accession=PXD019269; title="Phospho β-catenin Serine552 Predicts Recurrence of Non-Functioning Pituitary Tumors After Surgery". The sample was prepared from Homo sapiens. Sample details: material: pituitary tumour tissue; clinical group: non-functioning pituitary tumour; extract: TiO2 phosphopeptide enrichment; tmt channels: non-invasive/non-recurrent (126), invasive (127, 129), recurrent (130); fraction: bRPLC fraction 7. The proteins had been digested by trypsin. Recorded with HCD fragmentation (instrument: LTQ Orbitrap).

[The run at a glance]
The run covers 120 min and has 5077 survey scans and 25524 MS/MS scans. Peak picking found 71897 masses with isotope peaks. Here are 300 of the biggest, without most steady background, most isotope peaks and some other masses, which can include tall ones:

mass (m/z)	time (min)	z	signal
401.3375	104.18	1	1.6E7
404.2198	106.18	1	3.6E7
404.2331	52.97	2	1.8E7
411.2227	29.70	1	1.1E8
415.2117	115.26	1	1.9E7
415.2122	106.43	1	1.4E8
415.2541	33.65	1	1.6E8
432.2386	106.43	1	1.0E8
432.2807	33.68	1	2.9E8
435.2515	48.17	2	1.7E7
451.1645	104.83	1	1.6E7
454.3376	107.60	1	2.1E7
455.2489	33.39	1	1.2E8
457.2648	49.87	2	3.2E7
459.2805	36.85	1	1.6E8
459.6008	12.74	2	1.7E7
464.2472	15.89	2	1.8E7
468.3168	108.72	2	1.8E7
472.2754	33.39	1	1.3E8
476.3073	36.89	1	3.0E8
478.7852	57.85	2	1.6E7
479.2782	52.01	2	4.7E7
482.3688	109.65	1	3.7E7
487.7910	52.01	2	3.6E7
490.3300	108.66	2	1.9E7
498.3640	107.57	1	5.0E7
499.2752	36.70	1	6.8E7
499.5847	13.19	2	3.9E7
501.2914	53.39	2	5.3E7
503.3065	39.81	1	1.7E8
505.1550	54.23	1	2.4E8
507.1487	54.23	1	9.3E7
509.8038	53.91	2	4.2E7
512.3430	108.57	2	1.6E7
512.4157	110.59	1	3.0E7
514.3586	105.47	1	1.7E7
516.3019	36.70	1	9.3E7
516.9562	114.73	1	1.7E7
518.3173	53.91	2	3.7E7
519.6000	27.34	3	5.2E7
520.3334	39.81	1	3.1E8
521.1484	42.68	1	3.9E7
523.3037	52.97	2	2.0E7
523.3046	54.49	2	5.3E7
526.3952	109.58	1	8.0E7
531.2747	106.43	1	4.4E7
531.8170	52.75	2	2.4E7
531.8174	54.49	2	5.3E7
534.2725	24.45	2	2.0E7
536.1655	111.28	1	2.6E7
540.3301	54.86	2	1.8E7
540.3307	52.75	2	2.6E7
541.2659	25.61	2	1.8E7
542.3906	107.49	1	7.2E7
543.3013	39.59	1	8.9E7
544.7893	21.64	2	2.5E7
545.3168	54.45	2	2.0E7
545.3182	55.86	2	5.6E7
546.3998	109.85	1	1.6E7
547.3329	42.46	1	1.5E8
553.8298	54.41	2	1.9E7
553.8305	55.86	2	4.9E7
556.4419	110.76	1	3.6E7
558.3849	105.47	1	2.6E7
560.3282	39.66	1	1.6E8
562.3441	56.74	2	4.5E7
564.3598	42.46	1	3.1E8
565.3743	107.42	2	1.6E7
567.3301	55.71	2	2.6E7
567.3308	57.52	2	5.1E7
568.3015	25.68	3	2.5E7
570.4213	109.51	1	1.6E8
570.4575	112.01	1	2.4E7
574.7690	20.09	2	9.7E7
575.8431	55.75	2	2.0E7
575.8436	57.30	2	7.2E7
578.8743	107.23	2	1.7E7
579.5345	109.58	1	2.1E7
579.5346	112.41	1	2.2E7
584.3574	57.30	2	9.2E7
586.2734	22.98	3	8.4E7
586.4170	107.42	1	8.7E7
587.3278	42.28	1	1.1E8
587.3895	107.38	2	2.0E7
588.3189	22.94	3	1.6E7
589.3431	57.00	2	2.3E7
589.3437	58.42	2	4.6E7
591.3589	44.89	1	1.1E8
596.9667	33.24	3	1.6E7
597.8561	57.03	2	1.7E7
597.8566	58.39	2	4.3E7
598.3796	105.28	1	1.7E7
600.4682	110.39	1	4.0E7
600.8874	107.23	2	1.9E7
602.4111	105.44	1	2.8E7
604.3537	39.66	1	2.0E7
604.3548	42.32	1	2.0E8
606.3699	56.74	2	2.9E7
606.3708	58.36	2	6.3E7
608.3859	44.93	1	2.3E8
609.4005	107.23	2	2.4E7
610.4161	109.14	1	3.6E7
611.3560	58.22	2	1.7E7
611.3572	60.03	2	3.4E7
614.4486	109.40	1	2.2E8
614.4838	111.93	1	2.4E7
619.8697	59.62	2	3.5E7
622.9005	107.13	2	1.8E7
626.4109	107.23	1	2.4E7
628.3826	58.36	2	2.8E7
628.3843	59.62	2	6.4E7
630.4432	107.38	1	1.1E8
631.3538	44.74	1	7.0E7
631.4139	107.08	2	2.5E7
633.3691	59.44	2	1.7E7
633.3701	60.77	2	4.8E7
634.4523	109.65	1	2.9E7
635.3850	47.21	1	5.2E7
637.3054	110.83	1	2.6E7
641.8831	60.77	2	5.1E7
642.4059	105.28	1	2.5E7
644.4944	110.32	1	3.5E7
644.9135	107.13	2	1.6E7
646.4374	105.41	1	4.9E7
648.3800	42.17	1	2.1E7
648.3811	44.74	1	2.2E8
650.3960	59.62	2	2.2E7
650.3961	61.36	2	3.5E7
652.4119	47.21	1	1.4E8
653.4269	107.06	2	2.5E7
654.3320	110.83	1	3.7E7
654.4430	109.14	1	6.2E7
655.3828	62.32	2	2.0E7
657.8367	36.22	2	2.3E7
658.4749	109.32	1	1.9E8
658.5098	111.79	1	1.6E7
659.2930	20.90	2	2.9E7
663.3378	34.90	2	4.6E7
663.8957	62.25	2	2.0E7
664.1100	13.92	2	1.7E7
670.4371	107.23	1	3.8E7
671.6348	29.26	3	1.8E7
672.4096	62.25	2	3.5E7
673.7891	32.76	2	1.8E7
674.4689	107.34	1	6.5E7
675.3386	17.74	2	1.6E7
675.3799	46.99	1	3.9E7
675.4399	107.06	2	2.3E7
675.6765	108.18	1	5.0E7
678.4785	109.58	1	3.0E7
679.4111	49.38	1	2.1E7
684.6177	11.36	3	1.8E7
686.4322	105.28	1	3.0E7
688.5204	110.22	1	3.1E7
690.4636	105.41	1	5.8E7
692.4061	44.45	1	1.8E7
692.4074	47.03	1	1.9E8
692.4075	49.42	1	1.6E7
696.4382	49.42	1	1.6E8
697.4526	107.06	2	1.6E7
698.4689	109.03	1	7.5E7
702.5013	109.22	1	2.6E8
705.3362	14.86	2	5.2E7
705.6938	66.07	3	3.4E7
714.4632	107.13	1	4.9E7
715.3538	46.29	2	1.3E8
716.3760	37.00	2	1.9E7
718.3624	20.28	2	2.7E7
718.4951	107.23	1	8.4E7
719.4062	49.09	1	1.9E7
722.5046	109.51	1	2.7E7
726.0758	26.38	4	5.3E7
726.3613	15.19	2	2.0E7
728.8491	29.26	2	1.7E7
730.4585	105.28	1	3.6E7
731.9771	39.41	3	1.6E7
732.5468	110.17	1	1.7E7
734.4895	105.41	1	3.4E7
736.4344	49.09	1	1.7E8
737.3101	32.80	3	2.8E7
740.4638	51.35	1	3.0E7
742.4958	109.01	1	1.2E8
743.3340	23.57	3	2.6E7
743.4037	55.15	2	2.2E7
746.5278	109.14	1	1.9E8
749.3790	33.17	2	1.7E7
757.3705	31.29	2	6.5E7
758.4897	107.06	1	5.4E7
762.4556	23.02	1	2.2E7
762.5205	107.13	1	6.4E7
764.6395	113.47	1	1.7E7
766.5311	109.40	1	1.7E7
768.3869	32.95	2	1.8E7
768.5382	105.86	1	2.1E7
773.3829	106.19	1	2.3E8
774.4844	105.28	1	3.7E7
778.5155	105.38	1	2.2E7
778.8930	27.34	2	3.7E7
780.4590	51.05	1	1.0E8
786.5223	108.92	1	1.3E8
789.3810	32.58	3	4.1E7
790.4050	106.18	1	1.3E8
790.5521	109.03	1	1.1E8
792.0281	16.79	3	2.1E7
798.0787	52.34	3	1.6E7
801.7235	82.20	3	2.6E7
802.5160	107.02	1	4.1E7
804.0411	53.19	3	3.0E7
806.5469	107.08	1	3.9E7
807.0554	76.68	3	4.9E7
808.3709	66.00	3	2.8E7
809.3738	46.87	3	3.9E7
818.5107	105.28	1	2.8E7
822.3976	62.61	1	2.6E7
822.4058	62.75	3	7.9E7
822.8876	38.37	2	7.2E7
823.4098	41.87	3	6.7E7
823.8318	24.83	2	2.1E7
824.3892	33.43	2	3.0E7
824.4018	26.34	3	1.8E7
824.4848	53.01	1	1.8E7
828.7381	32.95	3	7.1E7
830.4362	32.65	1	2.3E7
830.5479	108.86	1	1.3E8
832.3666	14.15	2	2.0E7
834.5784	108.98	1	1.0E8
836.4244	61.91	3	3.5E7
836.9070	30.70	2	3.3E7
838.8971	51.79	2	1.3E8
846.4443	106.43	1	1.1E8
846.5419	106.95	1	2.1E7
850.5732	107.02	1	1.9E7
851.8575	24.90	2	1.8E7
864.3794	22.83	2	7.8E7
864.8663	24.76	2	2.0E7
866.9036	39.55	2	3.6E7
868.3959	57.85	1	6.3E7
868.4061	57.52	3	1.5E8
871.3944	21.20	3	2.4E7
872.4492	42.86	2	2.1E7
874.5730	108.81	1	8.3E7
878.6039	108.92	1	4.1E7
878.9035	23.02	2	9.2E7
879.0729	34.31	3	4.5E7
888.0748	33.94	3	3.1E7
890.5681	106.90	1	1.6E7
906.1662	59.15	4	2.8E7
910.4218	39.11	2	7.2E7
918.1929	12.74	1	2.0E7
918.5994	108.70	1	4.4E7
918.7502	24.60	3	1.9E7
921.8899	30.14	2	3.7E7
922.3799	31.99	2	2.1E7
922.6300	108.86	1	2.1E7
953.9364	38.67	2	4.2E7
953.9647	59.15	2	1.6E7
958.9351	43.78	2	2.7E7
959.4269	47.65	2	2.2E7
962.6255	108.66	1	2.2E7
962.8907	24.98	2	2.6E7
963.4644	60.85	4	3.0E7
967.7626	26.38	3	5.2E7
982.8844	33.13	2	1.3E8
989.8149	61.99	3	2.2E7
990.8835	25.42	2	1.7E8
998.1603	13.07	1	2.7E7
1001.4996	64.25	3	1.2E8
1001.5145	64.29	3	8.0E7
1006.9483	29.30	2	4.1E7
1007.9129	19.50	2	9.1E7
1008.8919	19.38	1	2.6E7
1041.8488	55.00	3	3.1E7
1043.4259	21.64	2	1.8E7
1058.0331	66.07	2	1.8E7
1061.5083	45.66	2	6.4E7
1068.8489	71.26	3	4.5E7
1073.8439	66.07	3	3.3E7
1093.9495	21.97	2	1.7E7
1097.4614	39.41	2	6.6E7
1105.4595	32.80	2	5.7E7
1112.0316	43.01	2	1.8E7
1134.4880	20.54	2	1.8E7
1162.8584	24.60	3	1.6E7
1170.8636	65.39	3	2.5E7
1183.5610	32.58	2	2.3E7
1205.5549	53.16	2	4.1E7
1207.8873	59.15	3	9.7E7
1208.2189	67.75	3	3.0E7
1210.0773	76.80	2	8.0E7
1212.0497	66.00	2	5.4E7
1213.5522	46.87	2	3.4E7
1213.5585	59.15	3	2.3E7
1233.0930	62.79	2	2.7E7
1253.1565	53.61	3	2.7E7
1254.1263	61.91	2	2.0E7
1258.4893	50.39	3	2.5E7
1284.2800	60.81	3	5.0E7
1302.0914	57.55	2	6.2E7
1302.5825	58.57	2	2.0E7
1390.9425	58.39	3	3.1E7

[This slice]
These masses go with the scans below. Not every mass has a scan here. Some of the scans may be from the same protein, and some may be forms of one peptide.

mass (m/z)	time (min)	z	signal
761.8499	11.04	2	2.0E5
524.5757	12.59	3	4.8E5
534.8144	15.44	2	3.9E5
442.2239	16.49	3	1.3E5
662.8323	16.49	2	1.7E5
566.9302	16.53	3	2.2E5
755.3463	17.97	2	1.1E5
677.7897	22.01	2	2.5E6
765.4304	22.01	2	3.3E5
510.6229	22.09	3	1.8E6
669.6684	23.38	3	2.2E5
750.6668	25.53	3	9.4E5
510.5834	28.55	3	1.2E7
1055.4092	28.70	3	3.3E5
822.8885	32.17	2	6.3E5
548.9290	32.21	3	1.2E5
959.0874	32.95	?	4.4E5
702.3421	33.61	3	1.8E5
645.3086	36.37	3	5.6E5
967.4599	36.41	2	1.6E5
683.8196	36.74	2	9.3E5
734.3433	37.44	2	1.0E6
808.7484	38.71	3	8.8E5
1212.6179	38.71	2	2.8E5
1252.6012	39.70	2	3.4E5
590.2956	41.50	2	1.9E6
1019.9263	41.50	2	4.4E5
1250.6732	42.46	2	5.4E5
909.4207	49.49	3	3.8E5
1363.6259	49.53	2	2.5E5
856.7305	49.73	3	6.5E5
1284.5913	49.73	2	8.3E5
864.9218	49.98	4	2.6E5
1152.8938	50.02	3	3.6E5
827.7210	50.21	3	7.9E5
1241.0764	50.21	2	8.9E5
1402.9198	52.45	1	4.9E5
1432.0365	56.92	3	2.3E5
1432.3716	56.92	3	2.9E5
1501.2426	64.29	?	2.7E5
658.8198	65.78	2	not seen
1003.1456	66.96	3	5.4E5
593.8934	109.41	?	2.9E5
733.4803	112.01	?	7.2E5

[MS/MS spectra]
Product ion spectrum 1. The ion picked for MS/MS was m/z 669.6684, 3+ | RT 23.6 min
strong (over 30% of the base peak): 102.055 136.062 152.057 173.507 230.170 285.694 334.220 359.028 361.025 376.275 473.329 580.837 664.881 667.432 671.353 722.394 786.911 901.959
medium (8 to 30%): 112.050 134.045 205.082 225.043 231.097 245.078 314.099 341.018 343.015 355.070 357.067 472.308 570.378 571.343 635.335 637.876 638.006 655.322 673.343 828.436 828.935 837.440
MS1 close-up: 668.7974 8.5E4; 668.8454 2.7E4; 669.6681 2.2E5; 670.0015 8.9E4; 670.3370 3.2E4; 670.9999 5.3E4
Fragment matches: {"y1 +D": 134.045, "y2 +A": 205.082, "b2 +NK[+229.1629]": 472.308, "b6^2+": 580.837, "b8^2+ +PA": 664.881, "b9^2+ +D": 722.394, "b10^2+ +E": 786.911, "b11^2+ +T": 837.440, "b12^2+ +E": 901.959, "b4-17": 671.353, "b11-18^2+": 828.436, "Imm-E": 102.055, "cleaved tag": 230.170, "b11-18^2+ M+1": 828.935}
Ranking: {"NK[+229.1629]ESK[+229.1629]DPADETEAD": "confident, 99%"}

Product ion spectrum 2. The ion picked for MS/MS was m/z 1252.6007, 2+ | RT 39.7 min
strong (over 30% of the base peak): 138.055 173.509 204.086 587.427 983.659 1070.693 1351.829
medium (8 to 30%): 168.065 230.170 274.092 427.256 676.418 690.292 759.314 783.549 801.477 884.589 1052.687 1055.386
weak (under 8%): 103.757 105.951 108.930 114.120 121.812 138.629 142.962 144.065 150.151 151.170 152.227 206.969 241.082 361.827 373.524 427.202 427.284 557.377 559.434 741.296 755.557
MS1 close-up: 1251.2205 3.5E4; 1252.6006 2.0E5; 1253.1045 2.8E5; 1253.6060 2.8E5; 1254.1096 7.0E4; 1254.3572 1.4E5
Fragment matches: {"y7": 690.292, "y10 +PTS[+79.9663]": 1055.386, "b1 +[+229.1629]-K[+229.1629]": 587.427, "b3 +PV": 783.549, "b4 +T": 884.589, "b5 +V": 983.659, "b6 +S": 1070.693, "y8-98": 759.314, "b6-18": 1052.687, "b9-98": 1351.829, "b9-98^2+": 676.418, "a1": 559.434, "a3": 755.557, "cleaved tag": 230.170}
Ranking: {"[+229.1629]-K[+229.1629]PVTVSPTT[+79.9663]PTS[+79.9663]PTEGEAS": "possible, 60%", "[+229.1629]-K[+229.1629]PVTVSPT[+79.9663]TPTS[+79.9663]PTEGEAS": "unlikely, 25%"}
The peaks do not settle the modification site.

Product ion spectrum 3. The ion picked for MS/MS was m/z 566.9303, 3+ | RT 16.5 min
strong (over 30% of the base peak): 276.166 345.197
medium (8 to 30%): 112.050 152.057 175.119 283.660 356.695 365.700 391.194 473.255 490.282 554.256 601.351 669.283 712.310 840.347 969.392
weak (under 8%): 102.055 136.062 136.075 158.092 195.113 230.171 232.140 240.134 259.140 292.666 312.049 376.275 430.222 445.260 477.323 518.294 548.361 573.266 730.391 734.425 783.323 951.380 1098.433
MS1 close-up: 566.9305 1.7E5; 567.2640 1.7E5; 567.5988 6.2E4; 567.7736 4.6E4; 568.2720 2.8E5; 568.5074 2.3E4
Fragment matches: {"y1 +R": 175.119, "y2 +T": 276.166, "y3 +D": 391.194, "y4 +Y": 554.256, "y5 +D": 669.283, "y6 +N": 783.323, "y7 +G": 840.347, "y8 +E": 969.392, "y9 +E": 1098.433, "b3 +DQK[+229.1629]": 601.351, "b4 +E": 730.391, "b4^2+": 365.700, "b5^2+ +E": 430.222, "b8^2+ +GND": 573.266, "b10^2+ +YD": 712.310, "y1-17": 158.092, "y2-17": 259.140, "y8-18": 951.380, "b3-17^2+": 292.666, "b4-18^2+": 356.695, "Imm-E": 102.055, "Imm-Y": 136.075, "cleaved tag": 230.171}
Ranking: {"DQK[+229.1629]EEGNDYDTR": "confident, 99%"}

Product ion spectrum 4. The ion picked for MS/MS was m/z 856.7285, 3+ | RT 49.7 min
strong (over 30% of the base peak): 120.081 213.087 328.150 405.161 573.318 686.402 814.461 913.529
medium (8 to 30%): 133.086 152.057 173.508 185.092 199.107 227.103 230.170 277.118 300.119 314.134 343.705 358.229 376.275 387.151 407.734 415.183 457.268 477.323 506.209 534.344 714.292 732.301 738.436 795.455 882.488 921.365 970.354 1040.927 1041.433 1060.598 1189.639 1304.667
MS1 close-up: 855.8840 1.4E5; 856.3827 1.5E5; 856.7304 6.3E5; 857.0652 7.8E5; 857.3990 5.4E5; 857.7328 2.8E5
Fragment matches: {"y4": 405.161, "y5 +T": 506.209, "y7 +PE": 732.301, "b1 +[+229.1629]-Q": 358.229, "b3 +SQ": 573.318, "b4 +I": 686.402, "b5 +Q": 814.461, "b6 +V": 913.529, "b7 +F": 1060.598, "b8 +E": 1189.639, "b9 +D": 1304.667, "y4-18": 387.151, "y7-18": 714.292, "internal SP": 185.092, "internal TP": 199.107, "internal PD": 213.087, "internal PE": 227.103, "internal FE": 277.118, "internal PDS": 300.119, "internal SPE": 314.134, "internal PET": 328.150, "internal TSPE": 415.183, "Imm-F": 120.081, "cleaved tag": 230.170}
Ranking: {"[+229.1629]-QSQIQVFEDGADTTSPETPDSS": "confident, 99%"}

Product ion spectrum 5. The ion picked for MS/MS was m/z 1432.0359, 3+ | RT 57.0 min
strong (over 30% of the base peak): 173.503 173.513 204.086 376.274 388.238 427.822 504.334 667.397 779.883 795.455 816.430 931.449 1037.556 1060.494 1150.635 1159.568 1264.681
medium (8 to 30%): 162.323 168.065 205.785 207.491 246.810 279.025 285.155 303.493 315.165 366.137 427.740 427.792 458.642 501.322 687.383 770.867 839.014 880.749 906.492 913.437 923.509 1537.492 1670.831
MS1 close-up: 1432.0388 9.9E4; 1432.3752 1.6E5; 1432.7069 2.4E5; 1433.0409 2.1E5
Fragment matches: {"y1 +K[+229.1629]": 376.274, "y2 +Q": 504.334, "y3 +Y": 667.397, "y4 +Q": 795.455, "y5 +Q": 923.509, "y6 +N": 1037.556, "y7 +L": 1150.635, "y8 +N": 1264.681, "b2 +[+229.1629]-SA": 388.238, "b3 +I": 501.322, "b5 +GE": 687.383, "b6 +E": 816.430, "b7 +D": 931.449, "b8 +E": 1060.494, "b9 +V": 1159.568, "b14": 1670.831, "y5-17": 906.492, "b7-18": 913.437, "internal GNL": 285.155}
Ranking: {"[+229.1629]-SAIGEEDEVNGNLLETDVDGQVGTTQENLNQQYQK[+229.1629]": "probable, 90%"}

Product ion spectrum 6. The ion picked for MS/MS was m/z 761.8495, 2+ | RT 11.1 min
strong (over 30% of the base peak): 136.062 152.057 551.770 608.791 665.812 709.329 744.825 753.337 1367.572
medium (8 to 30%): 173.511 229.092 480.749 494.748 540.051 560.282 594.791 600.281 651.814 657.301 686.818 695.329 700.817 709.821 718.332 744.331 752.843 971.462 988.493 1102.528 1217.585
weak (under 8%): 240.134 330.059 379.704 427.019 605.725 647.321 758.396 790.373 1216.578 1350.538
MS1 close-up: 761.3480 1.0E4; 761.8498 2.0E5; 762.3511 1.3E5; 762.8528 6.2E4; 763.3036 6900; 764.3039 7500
Fragment matches: {"b4": 758.396, "b6 +TE": 988.493, "b6^2+": 494.748, "b7 +N": 1102.528, "b7^2+": 551.770, "b8 +N": 1216.578, "b8^2+": 608.791, "b9^2+ +N": 665.812, "b10^2+ +S": 709.329, "b6-17": 971.462, "b8-17^2+": 600.281, "b9-17^2+": 657.301, "b10-17^2+": 700.817, "precursor-18^2+": 752.843, "precursor-17^2+": 753.337, "internal NN": 229.092, "b8 M+1": 1217.585}
Ranking: {"[+229.1629]-ERENTENNNSS": "confident, 99%"}

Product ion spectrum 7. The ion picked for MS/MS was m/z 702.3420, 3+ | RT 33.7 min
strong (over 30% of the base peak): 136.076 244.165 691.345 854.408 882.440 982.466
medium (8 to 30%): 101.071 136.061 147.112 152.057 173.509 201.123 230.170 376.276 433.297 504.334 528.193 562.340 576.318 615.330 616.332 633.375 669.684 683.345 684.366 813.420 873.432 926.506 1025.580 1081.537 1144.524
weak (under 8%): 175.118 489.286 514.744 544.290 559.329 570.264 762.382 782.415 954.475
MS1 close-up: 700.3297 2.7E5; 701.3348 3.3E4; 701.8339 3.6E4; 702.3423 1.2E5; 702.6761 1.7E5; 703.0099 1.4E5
Fragment matches: {"y1 +K[+229.1629]": 376.276, "y2 +G": 433.297, "y3 +E": 562.340, "y4 +A": 633.375, "b6": 762.382, "precursor-98^3+": 669.684, "Imm-Q": 101.071, "cleaved tag": 230.170}
Ranking: {"[+229.1629]-AEGSSTAS[+79.9663]SGSQLAEGK[+229.1629]": "unlikely, 35%", "[+229.1629]-AEGSSTASS[+79.9663]GSQLAEGK[+229.1629]": "unlikely, 25%", "[+229.1629]-AEGSSTASSGS[+79.9663]QLAEGK[+229.1629]": "unlikely, 20%"}
The peaks do not settle the modification site.

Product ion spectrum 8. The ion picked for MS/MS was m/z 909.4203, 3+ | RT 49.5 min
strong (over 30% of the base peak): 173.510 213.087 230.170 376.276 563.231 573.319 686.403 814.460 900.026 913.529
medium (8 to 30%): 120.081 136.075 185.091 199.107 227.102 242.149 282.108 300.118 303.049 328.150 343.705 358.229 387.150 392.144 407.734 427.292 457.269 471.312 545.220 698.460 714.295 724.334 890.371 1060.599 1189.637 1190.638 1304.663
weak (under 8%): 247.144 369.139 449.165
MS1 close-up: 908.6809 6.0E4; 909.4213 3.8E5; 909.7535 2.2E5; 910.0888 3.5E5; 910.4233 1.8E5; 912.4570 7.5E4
Against scan 4, this peptide measures about 158.08 Da heavier. Shared peaks include that scan's b1, b3, b4, b5, b6, b7, b8 and b9. Shifted by that mass: that scan's y4 to 563.231 (y6 here), y7 to 890.371 (y9 here).
Fragment matches: {"y6": 563.231, "y9 +PET": 890.371, "b1 +[+229.1629]-Q": 358.229, "b3 +SQ": 573.319, "b4 +I": 686.403, "b5 +Q": 814.460, "b6 +V": 913.529, "b7 +F": 1060.599, "b8 +E": 1189.637, "b9 +D": 1304.663, "y6-18": 545.220, "internal SP": 185.091, "internal TP": 199.107, "internal PD": 213.087, "internal PE": 227.102, "internal QI": 242.149, "internal VF": 247.144, "internal PDS-18": 282.108, "internal PDS": 300.118, "internal PET": 328.150, "internal PDSS": 387.150, "internal FED": 392.144, "internal FEDG": 449.165, "Imm-F": 120.081, "cleaved tag": 230.170, "b8 M+1": 1190.638}
Ranking: {"[+229.1629]-QSQIQVFEDGADTTSPETPDSSAS": "probable, 90%"}

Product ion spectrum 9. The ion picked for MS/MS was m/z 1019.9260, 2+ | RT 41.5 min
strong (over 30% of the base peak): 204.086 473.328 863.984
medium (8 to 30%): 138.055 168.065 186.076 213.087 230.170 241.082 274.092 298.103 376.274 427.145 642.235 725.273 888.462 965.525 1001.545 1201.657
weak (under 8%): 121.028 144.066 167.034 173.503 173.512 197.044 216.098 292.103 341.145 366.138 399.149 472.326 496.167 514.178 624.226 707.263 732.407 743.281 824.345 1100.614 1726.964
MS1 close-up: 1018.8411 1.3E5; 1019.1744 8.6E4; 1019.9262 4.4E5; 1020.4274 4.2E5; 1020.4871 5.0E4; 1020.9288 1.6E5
Fragment matches: {"y1 +K[+229.1629]": 376.274, "y2 +P": 473.328, "y5 +GSD": 732.407, "y7-98": 888.462, "y8-98": 1001.545, "y9-98": 1100.614, "y10-98": 1201.657, "b2-98": 241.082, "b3-98": 298.103, "b4-98": 427.145, "b5-98": 514.178, "b6-98": 642.235, "b7-98": 743.281, "internal DP": 213.087, "internal SQ": 216.098, "cleaved tag": 230.170}
Ranking: {"[+42.0106]-S[+79.9663]EGESQTVLS[+79.9663]SGSDPK[+229.1629]": "possible, 50%", "[+42.0106]-S[+79.9663]EGESQTVLSS[+79.9663]GSDPK[+229.1629]": "possible, 45%"}
The peaks do not settle the modification site.

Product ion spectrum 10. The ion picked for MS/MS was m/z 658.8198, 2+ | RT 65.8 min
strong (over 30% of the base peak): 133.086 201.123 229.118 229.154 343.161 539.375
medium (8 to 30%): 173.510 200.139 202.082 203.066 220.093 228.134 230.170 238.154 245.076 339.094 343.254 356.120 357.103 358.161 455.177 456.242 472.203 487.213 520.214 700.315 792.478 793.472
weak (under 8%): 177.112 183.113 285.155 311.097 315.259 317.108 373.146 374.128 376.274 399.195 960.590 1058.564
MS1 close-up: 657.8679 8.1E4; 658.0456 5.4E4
Fragment matches: {"y2 +NS": 220.093, "b2 +DI": 229.118, "b3 +N": 343.161, "b4 +L": 456.242, "b6 +DE": 700.315, "y2-18": 202.082, "y2-17": 203.066, "y3-17": 317.108, "y4-18": 373.146, "y4-17": 374.128, "y5-17": 487.213, "a2": 201.123, "internal LGN": 285.155, "internal LDE": 358.161, "internal LGNN": 399.195, "internal NLDE": 472.203}
Ranking: {"DINLDEILGNNS": "probable, 85%"}

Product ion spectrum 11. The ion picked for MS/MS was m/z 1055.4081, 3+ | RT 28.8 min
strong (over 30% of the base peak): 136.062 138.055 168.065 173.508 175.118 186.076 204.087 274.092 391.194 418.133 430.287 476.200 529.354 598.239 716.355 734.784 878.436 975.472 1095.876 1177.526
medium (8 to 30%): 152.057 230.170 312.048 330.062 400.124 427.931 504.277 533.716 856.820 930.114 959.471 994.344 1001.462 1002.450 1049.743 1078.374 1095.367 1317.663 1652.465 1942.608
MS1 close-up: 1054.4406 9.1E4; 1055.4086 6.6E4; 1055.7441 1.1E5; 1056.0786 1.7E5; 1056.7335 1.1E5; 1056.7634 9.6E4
Fragment matches: {"y1 +R": 175.118, "y3 +SE": 391.194, "y7^2+": 476.200, "y8^2+ +D": 533.716, "y9^2+ +E": 598.239, "y12^2+ +SAD": 734.784, "y14^2+ +ED": 856.820, "y16^2+ +C[+57.0215]D": 994.344, "y18^2+ +SD": 1095.367, "b2 +[+229.1629]-SL": 430.287, "b3 +V": 529.354, "b7": 975.472, "b9 +SD": 1177.526, "precursor-17^3+": 1049.743, "cleaved tag": 230.170}
Ranking: {"[+229.1629]-SLVC[+57.0215]NGDSDC[+57.0215]DEDSADEDRC[+57.0215]EDSER": "probable, 90%"}

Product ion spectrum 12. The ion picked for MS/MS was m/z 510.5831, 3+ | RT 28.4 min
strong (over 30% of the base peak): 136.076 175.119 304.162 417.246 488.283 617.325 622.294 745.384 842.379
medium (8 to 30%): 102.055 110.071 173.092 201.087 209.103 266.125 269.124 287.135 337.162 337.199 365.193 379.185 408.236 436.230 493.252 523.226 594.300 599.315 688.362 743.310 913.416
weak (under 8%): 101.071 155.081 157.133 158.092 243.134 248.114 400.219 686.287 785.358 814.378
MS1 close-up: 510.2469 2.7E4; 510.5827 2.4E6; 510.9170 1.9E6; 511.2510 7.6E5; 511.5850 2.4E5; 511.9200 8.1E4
Fragment matches: no ion series assigned
Ranking: no confident match

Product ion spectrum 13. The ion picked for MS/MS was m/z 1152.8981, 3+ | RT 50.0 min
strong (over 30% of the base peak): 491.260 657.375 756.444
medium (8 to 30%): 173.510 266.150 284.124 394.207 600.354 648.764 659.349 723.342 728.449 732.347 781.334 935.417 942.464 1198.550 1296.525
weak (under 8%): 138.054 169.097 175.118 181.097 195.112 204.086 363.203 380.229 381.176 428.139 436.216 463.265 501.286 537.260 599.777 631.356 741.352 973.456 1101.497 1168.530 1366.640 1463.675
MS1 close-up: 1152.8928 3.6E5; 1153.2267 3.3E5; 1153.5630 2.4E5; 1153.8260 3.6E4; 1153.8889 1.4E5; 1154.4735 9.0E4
Fragment matches: {"y1 +R": 175.118, "y4 +SSS": 436.216, "y5 +T": 537.260, "y6 +W": 723.342, "y8 +PD": 935.417, "y11 +PPS[+79.9663]": 1296.525, "y11^2+": 648.764, "y14^2+ +PPA": 781.334, "b3 +[+229.1629]-EAA": 501.286, "b4 +V": 600.354, "b5 +G": 657.375, "b6 +V": 756.444, "y10-98": 1101.497, "y11-98": 1198.550, "y11-98^2+": 599.777, "y13-98": 1366.640, "y14-98": 1463.675, "y14-98^2+": 732.347, "a6": 728.449, "internal PA": 169.097, "internal PP": 195.112, "internal PPA": 266.150, "internal PGE": 284.124, "internal PPPA": 363.203, "internal PGEP": 381.176, "internal PPAQ": 394.207, "internal PPPAQ": 491.260}
Ranking: {"[+229.1629]-EAAVGVPPPAQPAPGEPTPPAPPS[+79.9663]PDWTSSSR": "probable, 90%"}

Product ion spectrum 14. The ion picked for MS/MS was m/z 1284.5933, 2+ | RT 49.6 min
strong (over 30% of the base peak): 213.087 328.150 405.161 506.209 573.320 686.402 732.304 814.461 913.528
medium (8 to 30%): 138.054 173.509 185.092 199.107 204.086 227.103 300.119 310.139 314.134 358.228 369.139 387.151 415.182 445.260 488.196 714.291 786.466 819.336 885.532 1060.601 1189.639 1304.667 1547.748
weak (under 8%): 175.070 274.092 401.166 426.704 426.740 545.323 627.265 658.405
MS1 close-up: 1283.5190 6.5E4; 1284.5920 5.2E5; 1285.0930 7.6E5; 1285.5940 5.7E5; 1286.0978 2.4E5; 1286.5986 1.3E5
The same neutral mass as scan 4, in a different charge state and at about the same time. Recurring here: scan 4's b5, b6, b7, b8, b9, y4, y5 and y7.
Fragment matches: {"y4": 405.161, "y5 +T": 506.209, "y7 +PE": 732.304, "y8 +S": 819.336, "b1 +[+229.1629]-Q": 358.228, "b2 +S": 445.260, "b3 +Q": 573.320, "b4 +I": 686.402, "b5 +Q": 814.461, "b6 +V": 913.528, "b7 +F": 1060.601, "b8 +E": 1189.639, "b9 +D": 1304.667, "b12 +GAD": 1547.748, "y2-18": 175.070, "y4-18": 387.151, "y5-18": 488.196, "y7-18": 714.291, "a3": 545.323, "a4": 658.405, "a5": 786.466, "a6": 885.532, "internal SP": 185.092, "internal TP": 199.107, "internal PD": 213.087, "internal PE": 227.103, "internal PDS": 300.119, "internal PET-18": 310.139, "internal SPE": 314.134, "internal PET": 328.150, "internal TPDS": 401.166, "internal TSPE": 415.182, "internal PETPDS": 627.265}
Ranking: {"[+229.1629]-QSQIQVFEDGADTTSPETPDSS": "confident, 99%"}

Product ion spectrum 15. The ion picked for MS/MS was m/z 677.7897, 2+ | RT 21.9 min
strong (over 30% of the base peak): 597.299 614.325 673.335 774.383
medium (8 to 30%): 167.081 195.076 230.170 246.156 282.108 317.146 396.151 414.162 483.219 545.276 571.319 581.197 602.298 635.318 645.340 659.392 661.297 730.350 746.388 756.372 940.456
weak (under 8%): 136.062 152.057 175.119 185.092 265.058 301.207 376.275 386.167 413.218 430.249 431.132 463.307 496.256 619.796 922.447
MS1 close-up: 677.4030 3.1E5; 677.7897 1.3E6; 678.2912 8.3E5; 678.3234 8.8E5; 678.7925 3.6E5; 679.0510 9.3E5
Fragment matches: {"y3 +PSN": 317.146, "y5 +PS[+79.9663]": 581.197, "b1 +[+229.1629]-A": 301.207, "b2 +E": 430.249, "b3 +D": 545.276, "b4 +G": 602.298, "b5 +A": 673.335, "b6 +T": 774.383, "y4-98": 386.167, "y5-98": 483.219, "b6-18": 756.372, "b8-98": 940.456, "a5": 645.340, "a6": 746.388, "cleaved tag": 230.170}
Ranking: {"[+229.1629]-AEDGATPS[+79.9663]PSN": "probable, 95%", "[+229.1629]-AEDGATPSPS[+79.9663]N": "unlikely, 5%"}
The peaks do not settle the modification site.

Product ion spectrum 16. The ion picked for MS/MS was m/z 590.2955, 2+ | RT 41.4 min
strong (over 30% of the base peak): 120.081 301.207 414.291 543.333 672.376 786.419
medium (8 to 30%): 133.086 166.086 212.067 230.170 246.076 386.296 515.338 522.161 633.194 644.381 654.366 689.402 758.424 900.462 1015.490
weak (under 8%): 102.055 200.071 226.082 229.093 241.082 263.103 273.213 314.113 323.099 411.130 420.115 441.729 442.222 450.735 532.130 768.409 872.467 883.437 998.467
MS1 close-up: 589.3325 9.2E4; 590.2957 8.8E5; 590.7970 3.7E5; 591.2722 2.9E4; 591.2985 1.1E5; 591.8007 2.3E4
Fragment matches: {"y1 +F": 166.086, "b1 +[+229.1629]-A": 301.207, "b2 +I": 414.291, "b3 +E": 543.333, "b4 +E": 672.376, "b5 +N": 786.419, "b6 +N": 900.462, "y2-17": 263.103, "b4-18": 654.366, "b5-18": 768.409, "b6-17": 883.437, "a1": 273.213, "a2": 386.296, "a3": 515.338, "a4": 644.381, "a5": 758.424, "a6": 872.467, "internal NN": 229.093, "Imm-E": 102.055, "Imm-F": 120.081, "cleaved tag": 230.170}
Ranking: {"[+229.1629]-AIEENNNF": "likely, 70%", "[+229.1629]-ALEENNNF": "unlikely, 25%"}
Mass alone cannot separate the I and L versions.

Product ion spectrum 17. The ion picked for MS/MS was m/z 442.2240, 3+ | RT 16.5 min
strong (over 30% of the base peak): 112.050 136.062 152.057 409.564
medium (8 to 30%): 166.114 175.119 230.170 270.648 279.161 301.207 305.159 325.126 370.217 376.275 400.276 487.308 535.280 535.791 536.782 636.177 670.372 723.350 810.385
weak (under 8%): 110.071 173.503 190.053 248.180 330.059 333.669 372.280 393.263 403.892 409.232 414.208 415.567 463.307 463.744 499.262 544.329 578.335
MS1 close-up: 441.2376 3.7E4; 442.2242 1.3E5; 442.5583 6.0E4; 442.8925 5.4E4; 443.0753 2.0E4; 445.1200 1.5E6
Fragment matches: {"y1 +R": 175.119, "y2^2+ +R": 166.114, "y4^2+ +PE": 279.161, "b1 +[+229.1629]-A": 301.207, "b2 +V": 400.276, "b3 +S": 487.308, "b4 +G": 544.329, "y4-17^2+": 270.648, "y8-98^2+": 414.208, "y9-98^2+": 463.744, "b6-98": 670.372, "a2": 372.280, "precursor-98^3+": 409.564, "cleaved tag": 230.170}
Ranking: {"[+229.1629]-AVSGGS[+79.9663]PERR": "confident, 99%"}

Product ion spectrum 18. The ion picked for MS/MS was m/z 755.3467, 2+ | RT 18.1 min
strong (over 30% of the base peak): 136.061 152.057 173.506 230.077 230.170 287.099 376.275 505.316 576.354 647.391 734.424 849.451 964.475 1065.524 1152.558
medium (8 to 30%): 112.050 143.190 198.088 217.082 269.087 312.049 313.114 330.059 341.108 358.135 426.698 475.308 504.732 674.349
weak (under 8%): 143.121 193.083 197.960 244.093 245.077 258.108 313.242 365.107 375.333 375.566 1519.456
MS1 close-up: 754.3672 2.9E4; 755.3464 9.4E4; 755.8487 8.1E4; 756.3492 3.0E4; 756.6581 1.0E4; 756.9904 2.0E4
Fragment matches: {"y1 +K[+229.1629]": 376.275, "y2 +E": 505.316, "y3 +A": 576.354, "y4 +A": 647.391, "y5 +S": 734.424, "y6 +D": 849.451, "y7 +D": 964.475, "y8 +T": 1065.524, "y9 +S": 1152.558, "b2 +DN": 230.077, "b3 +G": 287.099, "b4 +A": 358.135, "b3-18": 269.087, "b4-17": 341.108, "internal TD": 217.082, "cleaved tag": 230.170}
Ranking: {"DNGASTDDSAAEK[+229.1629]": "confident, 99%"}

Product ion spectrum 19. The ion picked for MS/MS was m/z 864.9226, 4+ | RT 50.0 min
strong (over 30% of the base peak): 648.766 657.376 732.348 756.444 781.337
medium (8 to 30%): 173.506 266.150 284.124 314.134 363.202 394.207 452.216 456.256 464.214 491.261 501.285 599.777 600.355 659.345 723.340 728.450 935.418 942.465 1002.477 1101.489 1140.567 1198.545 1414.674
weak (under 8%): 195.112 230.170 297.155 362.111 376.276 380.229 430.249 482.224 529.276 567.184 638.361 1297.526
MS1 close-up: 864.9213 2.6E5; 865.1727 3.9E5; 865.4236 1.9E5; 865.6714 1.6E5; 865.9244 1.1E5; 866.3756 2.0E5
Same neutral mass as scan 13, at another charge and at about the same time. Shared peaks include scan 13's b3, b4, b5, b6, y6, y8, y11^2+ and y14^2+.
Fragment matches: {"y6": 723.340, "y8 +PD": 935.418, "y11^2+ +PPS[+79.9663]": 648.766, "y14^2+ +PPA": 781.337, "b2 +[+229.1629]-EA": 430.249, "b3 +A": 501.285, "b4 +V": 600.355, "b5 +G": 657.376, "b6 +V": 756.444, "y10-98": 1101.489, "y11-98": 1198.545, "y11-98^2+": 599.777, "y14-98^2+": 732.348, "a6": 728.450, "internal PP": 195.112, "internal PPA": 266.150, "internal PGE": 284.124, "internal PAQ": 297.155, "internal PPS[+79.9663]": 362.111, "internal PPPA": 363.202, "internal PPAQ": 394.207, "internal PAPGE": 452.216, "internal PGEPT": 482.224, "internal PPPAQ": 491.261, "cleaved tag": 230.170}
Ranking: {"[+229.1629]-EAAVGVPPPAQPAPGEPTPPAPPS[+79.9663]PDWTSSSR": "probable, 90%"}

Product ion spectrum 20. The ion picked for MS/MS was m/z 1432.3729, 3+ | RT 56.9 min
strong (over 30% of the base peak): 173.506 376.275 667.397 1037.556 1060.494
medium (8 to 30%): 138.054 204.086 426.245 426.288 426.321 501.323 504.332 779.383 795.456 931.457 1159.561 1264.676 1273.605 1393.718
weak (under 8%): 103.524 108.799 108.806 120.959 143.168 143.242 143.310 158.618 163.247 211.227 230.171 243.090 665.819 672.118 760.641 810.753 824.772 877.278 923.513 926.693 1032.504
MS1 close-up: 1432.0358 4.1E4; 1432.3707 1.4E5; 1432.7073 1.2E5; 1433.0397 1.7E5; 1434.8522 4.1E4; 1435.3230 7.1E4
Fragment matches: {"y1 +K[+229.1629]": 376.275, "y2 +Q": 504.332, "y3 +Y": 667.397, "y4 +Q": 795.456, "y5 +Q": 923.513, "y6 +N": 1037.556, "y8 +NL": 1264.676, "y9 +E": 1393.718, "b3 +[+229.1629]-SAI": 501.323, "b7": 931.457, "b8 +E": 1060.494, "b9 +V": 1159.561, "b10 +N": 1273.605, "a8": 1032.504, "cleaved tag": 230.171}
Ranking: {"[+229.1629]-SAIGEEDEVNGNLLETDVDGQVGTTQENLNQQYQK[+229.1629] picked at isotope +1": "probable, 90%"}

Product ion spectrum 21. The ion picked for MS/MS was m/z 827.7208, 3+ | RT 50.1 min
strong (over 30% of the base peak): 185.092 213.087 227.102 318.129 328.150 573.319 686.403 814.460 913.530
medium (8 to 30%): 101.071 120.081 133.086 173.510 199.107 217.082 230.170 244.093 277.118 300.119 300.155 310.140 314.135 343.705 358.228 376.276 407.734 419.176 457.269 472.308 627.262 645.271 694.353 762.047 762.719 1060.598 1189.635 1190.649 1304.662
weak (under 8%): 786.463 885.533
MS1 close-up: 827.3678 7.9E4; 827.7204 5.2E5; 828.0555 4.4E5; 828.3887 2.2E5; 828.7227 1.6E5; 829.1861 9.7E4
Against scan 4, the neutral mass is about 87.02 Da lighter. Recurring here: scan 4's b1, b3, b4, b5, b6, b7, b8 and b9. Shifted by that mass: scan 4's y4 to 318.129 (y3 here), y5 to 419.176 (y4 here), y7 to 645.271 (y6 here).
Fragment matches: {"y3 +PDS": 318.129, "y4 +T": 419.176, "y6 +PE": 645.271, "b1 +[+229.1629]-Q": 358.228, "b3 +SQ": 573.319, "b4 +I": 686.403, "b5 +Q": 814.460, "b6 +V": 913.530, "b7 +F": 1060.598, "b8 +E": 1189.635, "b9 +D": 1304.662, "y3-18": 300.119, "y6-18": 627.262, "a5": 786.463, "a6": 885.533, "internal SP": 185.092, "internal TP": 199.107, "internal PD": 213.087, "internal DT": 217.082, "internal PE": 227.102, "internal DGA": 244.093, "internal FE": 277.118, "internal PET-18": 310.140, "internal SPE": 314.135, "internal PET": 328.150, "Imm-Q": 101.071, "Imm-F": 120.081, "cleaved tag": 230.170}
Ranking: {"[+229.1629]-QSQIQVFEDGADTTSPETPDS": "confident, 99%"}

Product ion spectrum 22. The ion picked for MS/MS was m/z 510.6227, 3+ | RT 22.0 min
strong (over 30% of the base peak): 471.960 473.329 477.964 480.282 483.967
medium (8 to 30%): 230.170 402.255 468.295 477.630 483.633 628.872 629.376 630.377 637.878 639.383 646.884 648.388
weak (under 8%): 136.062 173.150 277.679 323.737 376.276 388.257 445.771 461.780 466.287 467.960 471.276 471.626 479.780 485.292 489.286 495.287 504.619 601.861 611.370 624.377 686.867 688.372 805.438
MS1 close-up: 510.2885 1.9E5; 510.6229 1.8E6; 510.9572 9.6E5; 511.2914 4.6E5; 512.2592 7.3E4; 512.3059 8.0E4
Fragment matches: {"y1 +K[+229.1629]": 376.276, "y2 +P": 473.329, "b3^2+ +[+229.1629]-SK[+229.1629]E": 402.255, "b4^2+ +S": 445.771, "y4-98": 629.376, "b5-98^2+": 480.282, "precursor-98^3+": 477.964, "precursor-18^3+": 504.619, "cleaved tag": 230.170}
Ranking: {"[+229.1629]-SK[+229.1629]ESS[+79.9663]PK[+229.1629]": "probable, 95%"}

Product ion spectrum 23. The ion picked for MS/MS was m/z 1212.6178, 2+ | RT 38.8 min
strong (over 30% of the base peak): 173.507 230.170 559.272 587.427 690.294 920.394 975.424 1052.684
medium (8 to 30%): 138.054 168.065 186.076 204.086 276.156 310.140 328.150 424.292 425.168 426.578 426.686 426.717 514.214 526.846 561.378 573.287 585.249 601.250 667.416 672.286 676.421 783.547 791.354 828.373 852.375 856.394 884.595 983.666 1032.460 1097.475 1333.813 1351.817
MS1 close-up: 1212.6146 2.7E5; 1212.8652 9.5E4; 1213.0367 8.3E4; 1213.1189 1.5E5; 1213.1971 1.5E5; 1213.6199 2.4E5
Fragment matches: {"y7": 690.294, "y10 +PTS": 975.424, "b1 +[+229.1629]-K[+229.1629]": 587.427, "b3 +PV": 783.547, "b4 +T": 884.595, "b5 +V": 983.666, "y7-18": 672.286, "b6-98": 1052.684, "b9-98^2+": 676.421, "internal PTE-18": 310.140, "internal PTE": 328.150, "internal PTEGE": 514.214, "internal PTEGEA": 585.249, "cleaved tag": 230.170}
Ranking: {"[+229.1629]-K[+229.1629]PVTVS[+79.9663]PTTPTSPTEGEAS": "probable, 90%"}

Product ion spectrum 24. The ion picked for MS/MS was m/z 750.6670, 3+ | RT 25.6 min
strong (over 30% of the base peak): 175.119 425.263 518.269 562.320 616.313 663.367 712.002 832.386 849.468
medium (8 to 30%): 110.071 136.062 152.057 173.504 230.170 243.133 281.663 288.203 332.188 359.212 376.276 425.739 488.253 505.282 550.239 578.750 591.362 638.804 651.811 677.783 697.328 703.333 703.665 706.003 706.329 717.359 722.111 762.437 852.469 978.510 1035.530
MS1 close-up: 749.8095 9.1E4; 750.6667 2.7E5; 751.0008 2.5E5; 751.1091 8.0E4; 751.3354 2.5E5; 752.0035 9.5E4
Fragment matches: {"y1 +R": 175.119, "y2 +I": 288.203, "y3 +H": 425.263, "y4 +H": 562.320, "y4^2+": 281.663, "y5 +T": 663.367, "y5^2+": 332.188, "y6 +V": 762.437, "y7 +S": 849.468, "y8 +E": 978.510, "y9 +G": 1035.530, "y9^2+": 518.269, "b1 +[+229.1629]-E": 359.212, "b2 +E": 488.253, "b3 +Q": 616.313, "b4 +T": 717.359, "b5 +D": 832.386, "Imm-H": 110.071, "cleaved tag": 230.170}
Ranking: {"[+229.1629]-EEQTDTS[+79.9663]DGESVTHHIR": "possible, 60%", "[+229.1629]-EEQTDT[+79.9663]SDGESVTHHIR": "unlikely, 35%"}
The peaks do not settle the modification site.

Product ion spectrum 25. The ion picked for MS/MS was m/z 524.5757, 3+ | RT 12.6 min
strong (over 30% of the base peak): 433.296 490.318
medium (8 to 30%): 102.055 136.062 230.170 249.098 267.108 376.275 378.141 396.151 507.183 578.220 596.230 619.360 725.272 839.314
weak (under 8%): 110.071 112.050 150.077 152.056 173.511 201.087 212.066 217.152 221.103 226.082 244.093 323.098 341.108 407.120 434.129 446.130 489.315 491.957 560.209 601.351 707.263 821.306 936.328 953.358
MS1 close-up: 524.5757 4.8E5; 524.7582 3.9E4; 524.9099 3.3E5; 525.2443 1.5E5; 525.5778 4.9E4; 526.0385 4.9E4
Fragment matches: {"y1 +K[+229.1629]": 376.275, "y2 +G": 433.296, "y2^2+": 217.152, "y3 +G": 490.318, "y4 +E": 619.360, "b2 +EH": 267.108, "b3 +E": 396.151, "b5 +EA": 596.230, "b6 +E": 725.272, "b7 +N": 839.314, "b8 +N": 953.358, "y4-18": 601.351, "b2-18": 249.098, "b3-18": 378.141, "b4-18": 507.183, "b5-18": 578.220, "b6-18": 707.263, "b7-18": 821.306, "b8-17": 936.328, "a1": 102.055, "internal EA": 201.087, "internal EN-18": 226.082, "internal EN": 244.093, "Imm-H": 110.071, "cleaved tag": 230.170}
Ranking: {"EHEEAENNEGGK[+229.1629]": "confident, 99%"}

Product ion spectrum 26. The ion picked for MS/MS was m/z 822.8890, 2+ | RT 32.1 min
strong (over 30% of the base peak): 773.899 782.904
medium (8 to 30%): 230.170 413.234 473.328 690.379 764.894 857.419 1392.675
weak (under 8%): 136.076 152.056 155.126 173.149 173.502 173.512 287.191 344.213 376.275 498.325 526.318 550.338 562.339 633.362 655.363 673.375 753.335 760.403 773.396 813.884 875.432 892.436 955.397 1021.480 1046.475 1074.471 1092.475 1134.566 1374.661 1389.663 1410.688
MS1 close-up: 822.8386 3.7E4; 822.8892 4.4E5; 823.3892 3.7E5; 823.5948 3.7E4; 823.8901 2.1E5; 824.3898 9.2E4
Fragment matches: {"y1 +K[+229.1629]": 376.275, "y2 +P": 473.328, "y3 +C[+57.0215]": 633.362, "y4 +G": 690.379, "y6 +SD": 892.436, "y7 +E": 1021.480, "y8 +L": 1134.566, "b1 +[+229.1629]-G": 287.191, "b2 +G": 344.213, "b5 +S[+79.9663]LE": 753.335, "b7 +SD": 955.397, "b3-98": 413.234, "b4-98": 526.318, "b5-98": 655.363, "b7-98": 857.419, "b9-98": 1074.471, "precursor-98^2+": 773.899, "precursor-18^2+": 813.884, "cleaved tag": 230.170}
Ranking: {"[+229.1629]-GGS[+79.9663]LESDGC[+57.0215]PK[+229.1629]": "confident, 99%"}

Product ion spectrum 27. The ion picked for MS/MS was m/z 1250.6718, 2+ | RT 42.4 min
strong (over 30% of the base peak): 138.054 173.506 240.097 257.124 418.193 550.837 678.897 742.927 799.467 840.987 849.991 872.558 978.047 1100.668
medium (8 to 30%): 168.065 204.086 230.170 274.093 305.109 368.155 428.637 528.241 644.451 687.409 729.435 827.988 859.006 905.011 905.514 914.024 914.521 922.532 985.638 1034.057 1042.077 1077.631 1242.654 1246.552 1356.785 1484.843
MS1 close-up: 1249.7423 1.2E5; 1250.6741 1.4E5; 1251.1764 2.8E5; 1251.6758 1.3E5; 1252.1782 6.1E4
Fragment matches: {"y3 +NGN[+0.9840]": 305.109, "y4 +L": 418.193, "b2 +[+229.1629]-GK[+229.1629]": 644.451, "b4 +VE": 872.558, "b5 +I": 985.638, "b6 +D": 1100.668, "b8 +QQ": 1356.785, "b9 +Q": 1484.843, "b9^2+": 742.927, "b10^2+ +L": 799.467, "b11^2+ +T": 849.991, "b12^2+ +Q": 914.024, "b13^2+ +Q": 978.047, "b14^2+ +Q": 1042.077, "b11-18^2+": 840.987, "b12-18^2+": 905.011, "b12-17^2+": 905.514, "internal QQ": 257.124, "cleaved tag": 230.170, "b12^2+ M+1": 914.521}
Ranking: {"[+229.1629]-GK[+229.1629]VEIDQQQLTQQQLNGN[+0.9840]": "likely, 80%", "[+229.1629]-GK[+229.1629]VEIDQQQLTQQQLN[+0.9840]GN": "unlikely, 5%"}

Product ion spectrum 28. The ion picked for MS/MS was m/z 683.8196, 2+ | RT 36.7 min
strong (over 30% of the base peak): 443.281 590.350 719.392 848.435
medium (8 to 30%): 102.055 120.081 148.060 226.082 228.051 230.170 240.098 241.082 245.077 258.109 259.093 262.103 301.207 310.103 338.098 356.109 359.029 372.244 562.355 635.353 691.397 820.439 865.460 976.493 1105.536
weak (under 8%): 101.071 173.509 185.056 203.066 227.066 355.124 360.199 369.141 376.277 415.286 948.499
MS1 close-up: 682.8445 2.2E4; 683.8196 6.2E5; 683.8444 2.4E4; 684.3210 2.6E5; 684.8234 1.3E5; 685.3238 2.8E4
Fragment matches: {"y1 +E": 148.060, "y2 +N": 262.103, "b1 +[+229.1629]-A": 301.207, "b2 +A": 372.244, "b3 +A": 443.281, "b4 +F": 590.350, "b5 +E": 719.392, "b6 +E": 848.435, "b7 +Q": 976.493, "b8 +E": 1105.536, "y2-17": 245.077, "a3": 415.286, "a4": 562.355, "a5": 691.397, "a6": 820.439, "a7": 948.499, "internal EQ-18": 240.098, "internal EE-18": 241.082, "internal EQ": 258.109, "internal EE": 259.093, "Imm-Q": 101.071, "Imm-E": 102.055, "Imm-F": 120.081, "cleaved tag": 230.170}
Ranking: {"[+229.1629]-AAAFEEQENE": "confident, 99%"}

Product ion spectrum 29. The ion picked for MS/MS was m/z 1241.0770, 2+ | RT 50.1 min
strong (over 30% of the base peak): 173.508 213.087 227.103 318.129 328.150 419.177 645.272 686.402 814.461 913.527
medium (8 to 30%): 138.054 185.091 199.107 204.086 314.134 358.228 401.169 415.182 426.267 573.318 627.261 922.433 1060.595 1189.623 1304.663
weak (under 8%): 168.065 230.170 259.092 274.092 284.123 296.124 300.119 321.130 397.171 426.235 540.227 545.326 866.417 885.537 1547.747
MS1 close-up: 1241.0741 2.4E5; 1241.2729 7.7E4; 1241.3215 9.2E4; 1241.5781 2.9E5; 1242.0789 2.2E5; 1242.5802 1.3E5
The same neutral mass as scan 21, in a different charge state and at about the same time. Shared peaks include scan 21's b4, b5, b6, b7, b9, y3, y4 and y6.
Fragment matches: {"y3 +PDS": 318.129, "y4 +T": 419.177, "y6 +PE": 645.272, "b1 +[+229.1629]-Q": 358.228, "b3 +SQ": 573.318, "b4 +I": 686.402, "b5 +Q": 814.461, "b6 +V": 913.527, "b7 +F": 1060.595, "b9 +ED": 1304.663, "b12 +GAD": 1547.747, "y3-18": 300.119, "y4-18": 401.169, "y6-18": 627.261, "a3": 545.326, "a6": 885.537, "internal SP": 185.091, "internal TP": 199.107, "internal PD": 213.087, "internal PE": 227.103, "internal SPE-18": 296.124, "internal SPE": 314.134, "internal PET": 328.150, "internal TSPE": 415.182, "internal PETPD": 540.227, "cleaved tag": 230.170}
Ranking: {"[+229.1629]-QSQIQVFEDGADTTSPETPDS": "confident, 99%"}

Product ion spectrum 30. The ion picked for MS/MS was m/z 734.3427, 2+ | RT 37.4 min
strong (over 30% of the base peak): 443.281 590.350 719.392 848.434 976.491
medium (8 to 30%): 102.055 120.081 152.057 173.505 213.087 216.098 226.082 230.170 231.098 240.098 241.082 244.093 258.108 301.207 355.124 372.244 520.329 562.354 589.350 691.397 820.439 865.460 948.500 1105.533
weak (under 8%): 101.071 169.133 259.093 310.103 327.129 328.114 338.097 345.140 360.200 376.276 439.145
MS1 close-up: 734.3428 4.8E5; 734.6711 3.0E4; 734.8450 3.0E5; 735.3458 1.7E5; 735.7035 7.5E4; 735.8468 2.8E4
Against scan 28, the neutral mass is about 101.05 Da heavier. Recurring here: scan 28's b1, b2, b3, b4, b5, b6, b7 and b8.
Fragment matches: {"b1 +[+229.1629]-A": 301.207, "b2 +A": 372.244, "b3 +A": 443.281, "b4 +F": 590.350, "b5 +E": 719.392, "b6 +E": 848.434, "b7 +Q": 976.491, "b8 +E": 1105.533, "y1-18": 102.055, "y2-18": 231.098, "y3-18": 345.140, "a4": 562.354, "a5": 691.397, "a6": 820.439, "a7": 948.500, "internal EN-28": 216.098, "internal EN-18": 226.082, "internal EQ-18": 240.098, "internal EE-18": 241.082, "internal EN": 244.093, "internal EQ": 258.108, "internal EE": 259.093, "Imm-Q": 101.071, "Imm-F": 120.081, "cleaved tag": 230.170}
Ranking: {"[+229.1629]-AAAFEEQENET": "confident, 99%"}

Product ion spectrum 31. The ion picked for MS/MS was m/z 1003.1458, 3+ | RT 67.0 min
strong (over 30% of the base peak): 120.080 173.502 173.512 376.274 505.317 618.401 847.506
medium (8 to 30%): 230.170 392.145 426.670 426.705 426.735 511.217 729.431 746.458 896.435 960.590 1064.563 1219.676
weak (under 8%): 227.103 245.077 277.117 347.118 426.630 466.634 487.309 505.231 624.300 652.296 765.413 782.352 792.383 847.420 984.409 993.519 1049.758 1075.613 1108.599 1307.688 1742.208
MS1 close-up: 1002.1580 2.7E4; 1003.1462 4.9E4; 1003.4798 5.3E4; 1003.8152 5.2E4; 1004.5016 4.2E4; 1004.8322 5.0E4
Fragment matches: {"y1 +K[+229.1629]": 376.274, "y2 +E": 505.317, "y3 +L": 618.401, "y4 +Q": 746.458, "y5 +T": 847.506, "y6 +I": 960.590, "y7 +D": 1075.613, "y9 +GS": 1219.676, "b2 +FE": 277.117, "b3 +D": 392.145, "b5 +FL": 652.296, "y2-18": 487.309, "y4-17": 729.431, "a5": 624.300, "internal ED": 245.077, "internal SGSD": 347.118, "internal EDFL": 505.231, "Imm-F": 120.080, "cleaved tag": 230.170}
Ranking: {"FEDFLEDSQESQVFSGSDITQLEK[+229.1629]": "probable, 90%"}

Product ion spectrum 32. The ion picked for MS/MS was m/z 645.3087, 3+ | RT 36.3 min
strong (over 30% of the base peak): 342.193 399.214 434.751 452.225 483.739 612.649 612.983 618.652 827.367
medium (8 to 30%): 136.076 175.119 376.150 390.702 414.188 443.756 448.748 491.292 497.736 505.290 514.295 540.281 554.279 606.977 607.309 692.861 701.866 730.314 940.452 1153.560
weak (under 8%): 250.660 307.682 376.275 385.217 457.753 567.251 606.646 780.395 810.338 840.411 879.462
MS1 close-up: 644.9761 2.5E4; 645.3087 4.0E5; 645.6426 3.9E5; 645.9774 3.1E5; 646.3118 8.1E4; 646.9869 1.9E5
Fragment matches: {"y1 +R": 175.119, "y3 +YN": 452.225, "y4 +D": 567.251, "y5 +Y": 730.314, "y6 +P": 827.367, "y6^2+": 414.188, "y7 +I": 940.452, "y9 +NV": 1153.560, "b2^2+ +[+229.1629]-NR": 250.660, "b3^2+ +N": 307.682, "b6^2+ +S[+79.9663]NV": 497.736, "b7^2+ +I": 554.279, "y6-17": 810.338, "b4-98^2+": 342.193, "b5-98^2+": 399.214, "b6-98^2+": 448.748, "b7-98^2+": 505.290, "b10-98^2+": 692.861, "precursor-98^3+": 612.649, "internal PYD": 376.150, "Imm-Y": 136.076, "precursor-98^3+ M+1": 612.983}
Ranking: {"[+229.1629]-NRNS[+79.9663]NVIPYDYNR": "confident, 99%"}

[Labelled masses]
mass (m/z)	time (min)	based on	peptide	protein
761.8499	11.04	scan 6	[+229.1629]-ERENTENNNSS	SIX1
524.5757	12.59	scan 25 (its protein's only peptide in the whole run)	EHEEAENNEGGK[+229.1629]	SLC12A5 (or a close relative) (rests on one peptide)
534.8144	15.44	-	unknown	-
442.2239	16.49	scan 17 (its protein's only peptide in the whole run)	[+229.1629]-AVSGGS[+79.9663]PERR	CCDC120 (rests on one peptide)
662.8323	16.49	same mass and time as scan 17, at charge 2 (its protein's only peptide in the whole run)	[+229.1629]-AVSGGS[+79.9663]PERR	CCDC120 (rests on one peptide)
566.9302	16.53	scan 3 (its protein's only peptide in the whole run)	DQK[+229.1629]EEGNDYDTR	YTHDC1 (rests on one peptide)
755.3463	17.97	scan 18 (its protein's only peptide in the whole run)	DNGASTDDSAAEK[+229.1629]	PLXDC2 (rests on one peptide)
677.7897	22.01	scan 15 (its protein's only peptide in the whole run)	[+229.1629]-AEDGATPS[+79.9663]PSN (site uncertain)	MARCKS (rests on one peptide)
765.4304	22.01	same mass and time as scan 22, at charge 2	[+229.1629]-SK[+229.1629]ESS[+79.9663]PK[+229.1629]	MECP2
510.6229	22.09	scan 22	[+229.1629]-SK[+229.1629]ESS[+79.9663]PK[+229.1629]	MECP2
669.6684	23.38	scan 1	NK[+229.1629]ESK[+229.1629]DPADETEAD	STMN1
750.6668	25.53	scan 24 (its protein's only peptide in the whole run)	[+229.1629]-EEQTDTS[+79.9663]DGESVTHHIR (site uncertain)	GNL1 (rests on one peptide)
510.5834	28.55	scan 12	unknown	-
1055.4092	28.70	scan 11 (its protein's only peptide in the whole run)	[+229.1629]-SLVC[+57.0215]NGDSDC[+57.0215]DEDSADEDRC[+57.0215]EDSER	C7 (rests on one peptide)
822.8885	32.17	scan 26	[+229.1629]-GGS[+79.9663]LESDGC[+57.0215]PK[+229.1629]	MECP2
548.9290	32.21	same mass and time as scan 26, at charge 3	[+229.1629]-GGS[+79.9663]LESDGC[+57.0215]PK[+229.1629]	MECP2
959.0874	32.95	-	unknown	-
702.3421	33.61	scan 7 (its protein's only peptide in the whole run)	[+229.1629]-AEGSSTAS[+79.9663]SGSQLAEGK[+229.1629] (only a guess)	FAM120A, if the peptide is right (rests on one peptide)
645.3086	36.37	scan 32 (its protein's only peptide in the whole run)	[+229.1629]-NRNS[+79.9663]NVIPYDYNR	PTPRC (rests on one peptide)
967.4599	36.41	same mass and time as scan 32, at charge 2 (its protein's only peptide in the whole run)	[+229.1629]-NRNS[+79.9663]NVIPYDYNR	PTPRC (rests on one peptide)
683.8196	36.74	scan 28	[+229.1629]-AAAFEEQENE	TLN1
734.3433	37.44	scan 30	[+229.1629]-AAAFEEQENET	TLN1
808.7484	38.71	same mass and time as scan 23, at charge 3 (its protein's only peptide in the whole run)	[+229.1629]-K[+229.1629]PVTVS[+79.9663]PTTPTSPTEGEAS	DYNC1LI1 (rests on one peptide)
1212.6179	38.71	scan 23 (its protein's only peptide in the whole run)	[+229.1629]-K[+229.1629]PVTVS[+79.9663]PTTPTSPTEGEAS	DYNC1LI1 (rests on one peptide)
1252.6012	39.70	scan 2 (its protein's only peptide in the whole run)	[+229.1629]-K[+229.1629]PVTVSPTT[+79.9663]PTS[+79.9663]PTEGEAS (uncertain)	DYNC1LI1, if the peptide is right (rests on one peptide)
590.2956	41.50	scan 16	[+229.1629]-AIEENNNF (I or L uncertain)	STMN1 (or a close relative)
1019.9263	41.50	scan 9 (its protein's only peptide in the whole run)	[+42.0106]-S[+79.9663]EGESQTVLS[+79.9663]SGSDPK[+229.1629] (site uncertain)	NRBP1 (rests on one peptide)
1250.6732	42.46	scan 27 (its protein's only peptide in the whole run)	[+229.1629]-GK[+229.1629]VEIDQQQLTQQQLNGN[+0.9840] (uncertain)	PHF6 (rests on one peptide)
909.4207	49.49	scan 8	[+229.1629]-QSQIQVFEDGADTTSPETPDSSAS	DCTN1
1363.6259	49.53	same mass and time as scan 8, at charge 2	[+229.1629]-QSQIQVFEDGADTTSPETPDSSAS	DCTN1
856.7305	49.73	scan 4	[+229.1629]-QSQIQVFEDGADTTSPETPDSS	DCTN1
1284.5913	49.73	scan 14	[+229.1629]-QSQIQVFEDGADTTSPETPDSS	DCTN1
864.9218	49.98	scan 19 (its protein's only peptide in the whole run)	[+229.1629]-EAAVGVPPPAQPAPGEPTPPAPPS[+79.9663]PDWTSSSR	PRR15 (rests on one peptide)
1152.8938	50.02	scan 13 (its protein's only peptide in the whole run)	[+229.1629]-EAAVGVPPPAQPAPGEPTPPAPPS[+79.9663]PDWTSSSR	PRR15 (rests on one peptide)
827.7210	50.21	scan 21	[+229.1629]-QSQIQVFEDGADTTSPETPDS	DCTN1
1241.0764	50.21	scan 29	[+229.1629]-QSQIQVFEDGADTTSPETPDS	DCTN1
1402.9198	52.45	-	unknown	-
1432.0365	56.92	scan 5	[+229.1629]-SAIGEEDEVNGNLLETDVDGQVGTTQENLNQQYQK[+229.1629]	DST
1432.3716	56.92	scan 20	[+229.1629]-SAIGEEDEVNGNLLETDVDGQVGTTQENLNQQYQK[+229.1629] picked at isotope +1	DST
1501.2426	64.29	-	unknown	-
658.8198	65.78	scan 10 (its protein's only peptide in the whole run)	DINLDEILGNNS	MAML2 (rests on one peptide)
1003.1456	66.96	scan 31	FEDFLEDSQESQVFSGSDITQLEK[+229.1629]	DST
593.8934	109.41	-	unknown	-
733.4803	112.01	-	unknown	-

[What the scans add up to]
- Scans 1 and 16: 2 peptides of Stathmin (STMN1, P16949). These scans cover residues 86-93 and 136-149 of its 149 residues. 1 of the peptides could also come from a close relative.
- Scans 4, 8, 14, 21 and 29: 3 peptides of Dynactin subunit 1 (DCTN1, Q14203). These scans cover residues 91-114 of its 1278 residues.
- Scans 5, 20 and 31: 2 peptides of Dystonin (DST, Q03001). These scans cover residues 1016-1039 and 3818-3852 of its 7570 residues.
- Scans 22 and 26: 2 peptides of Methyl-CpG-binding protein 2 (MECP2, P51608). These scans cover residues 346-352 and 421-431 of its 486 residues.
- Scans 28 and 30: 2 peptides of Talin-1 (TLN1, Q9Y490). These scans cover residues 2477-2487 of its 2541 residues.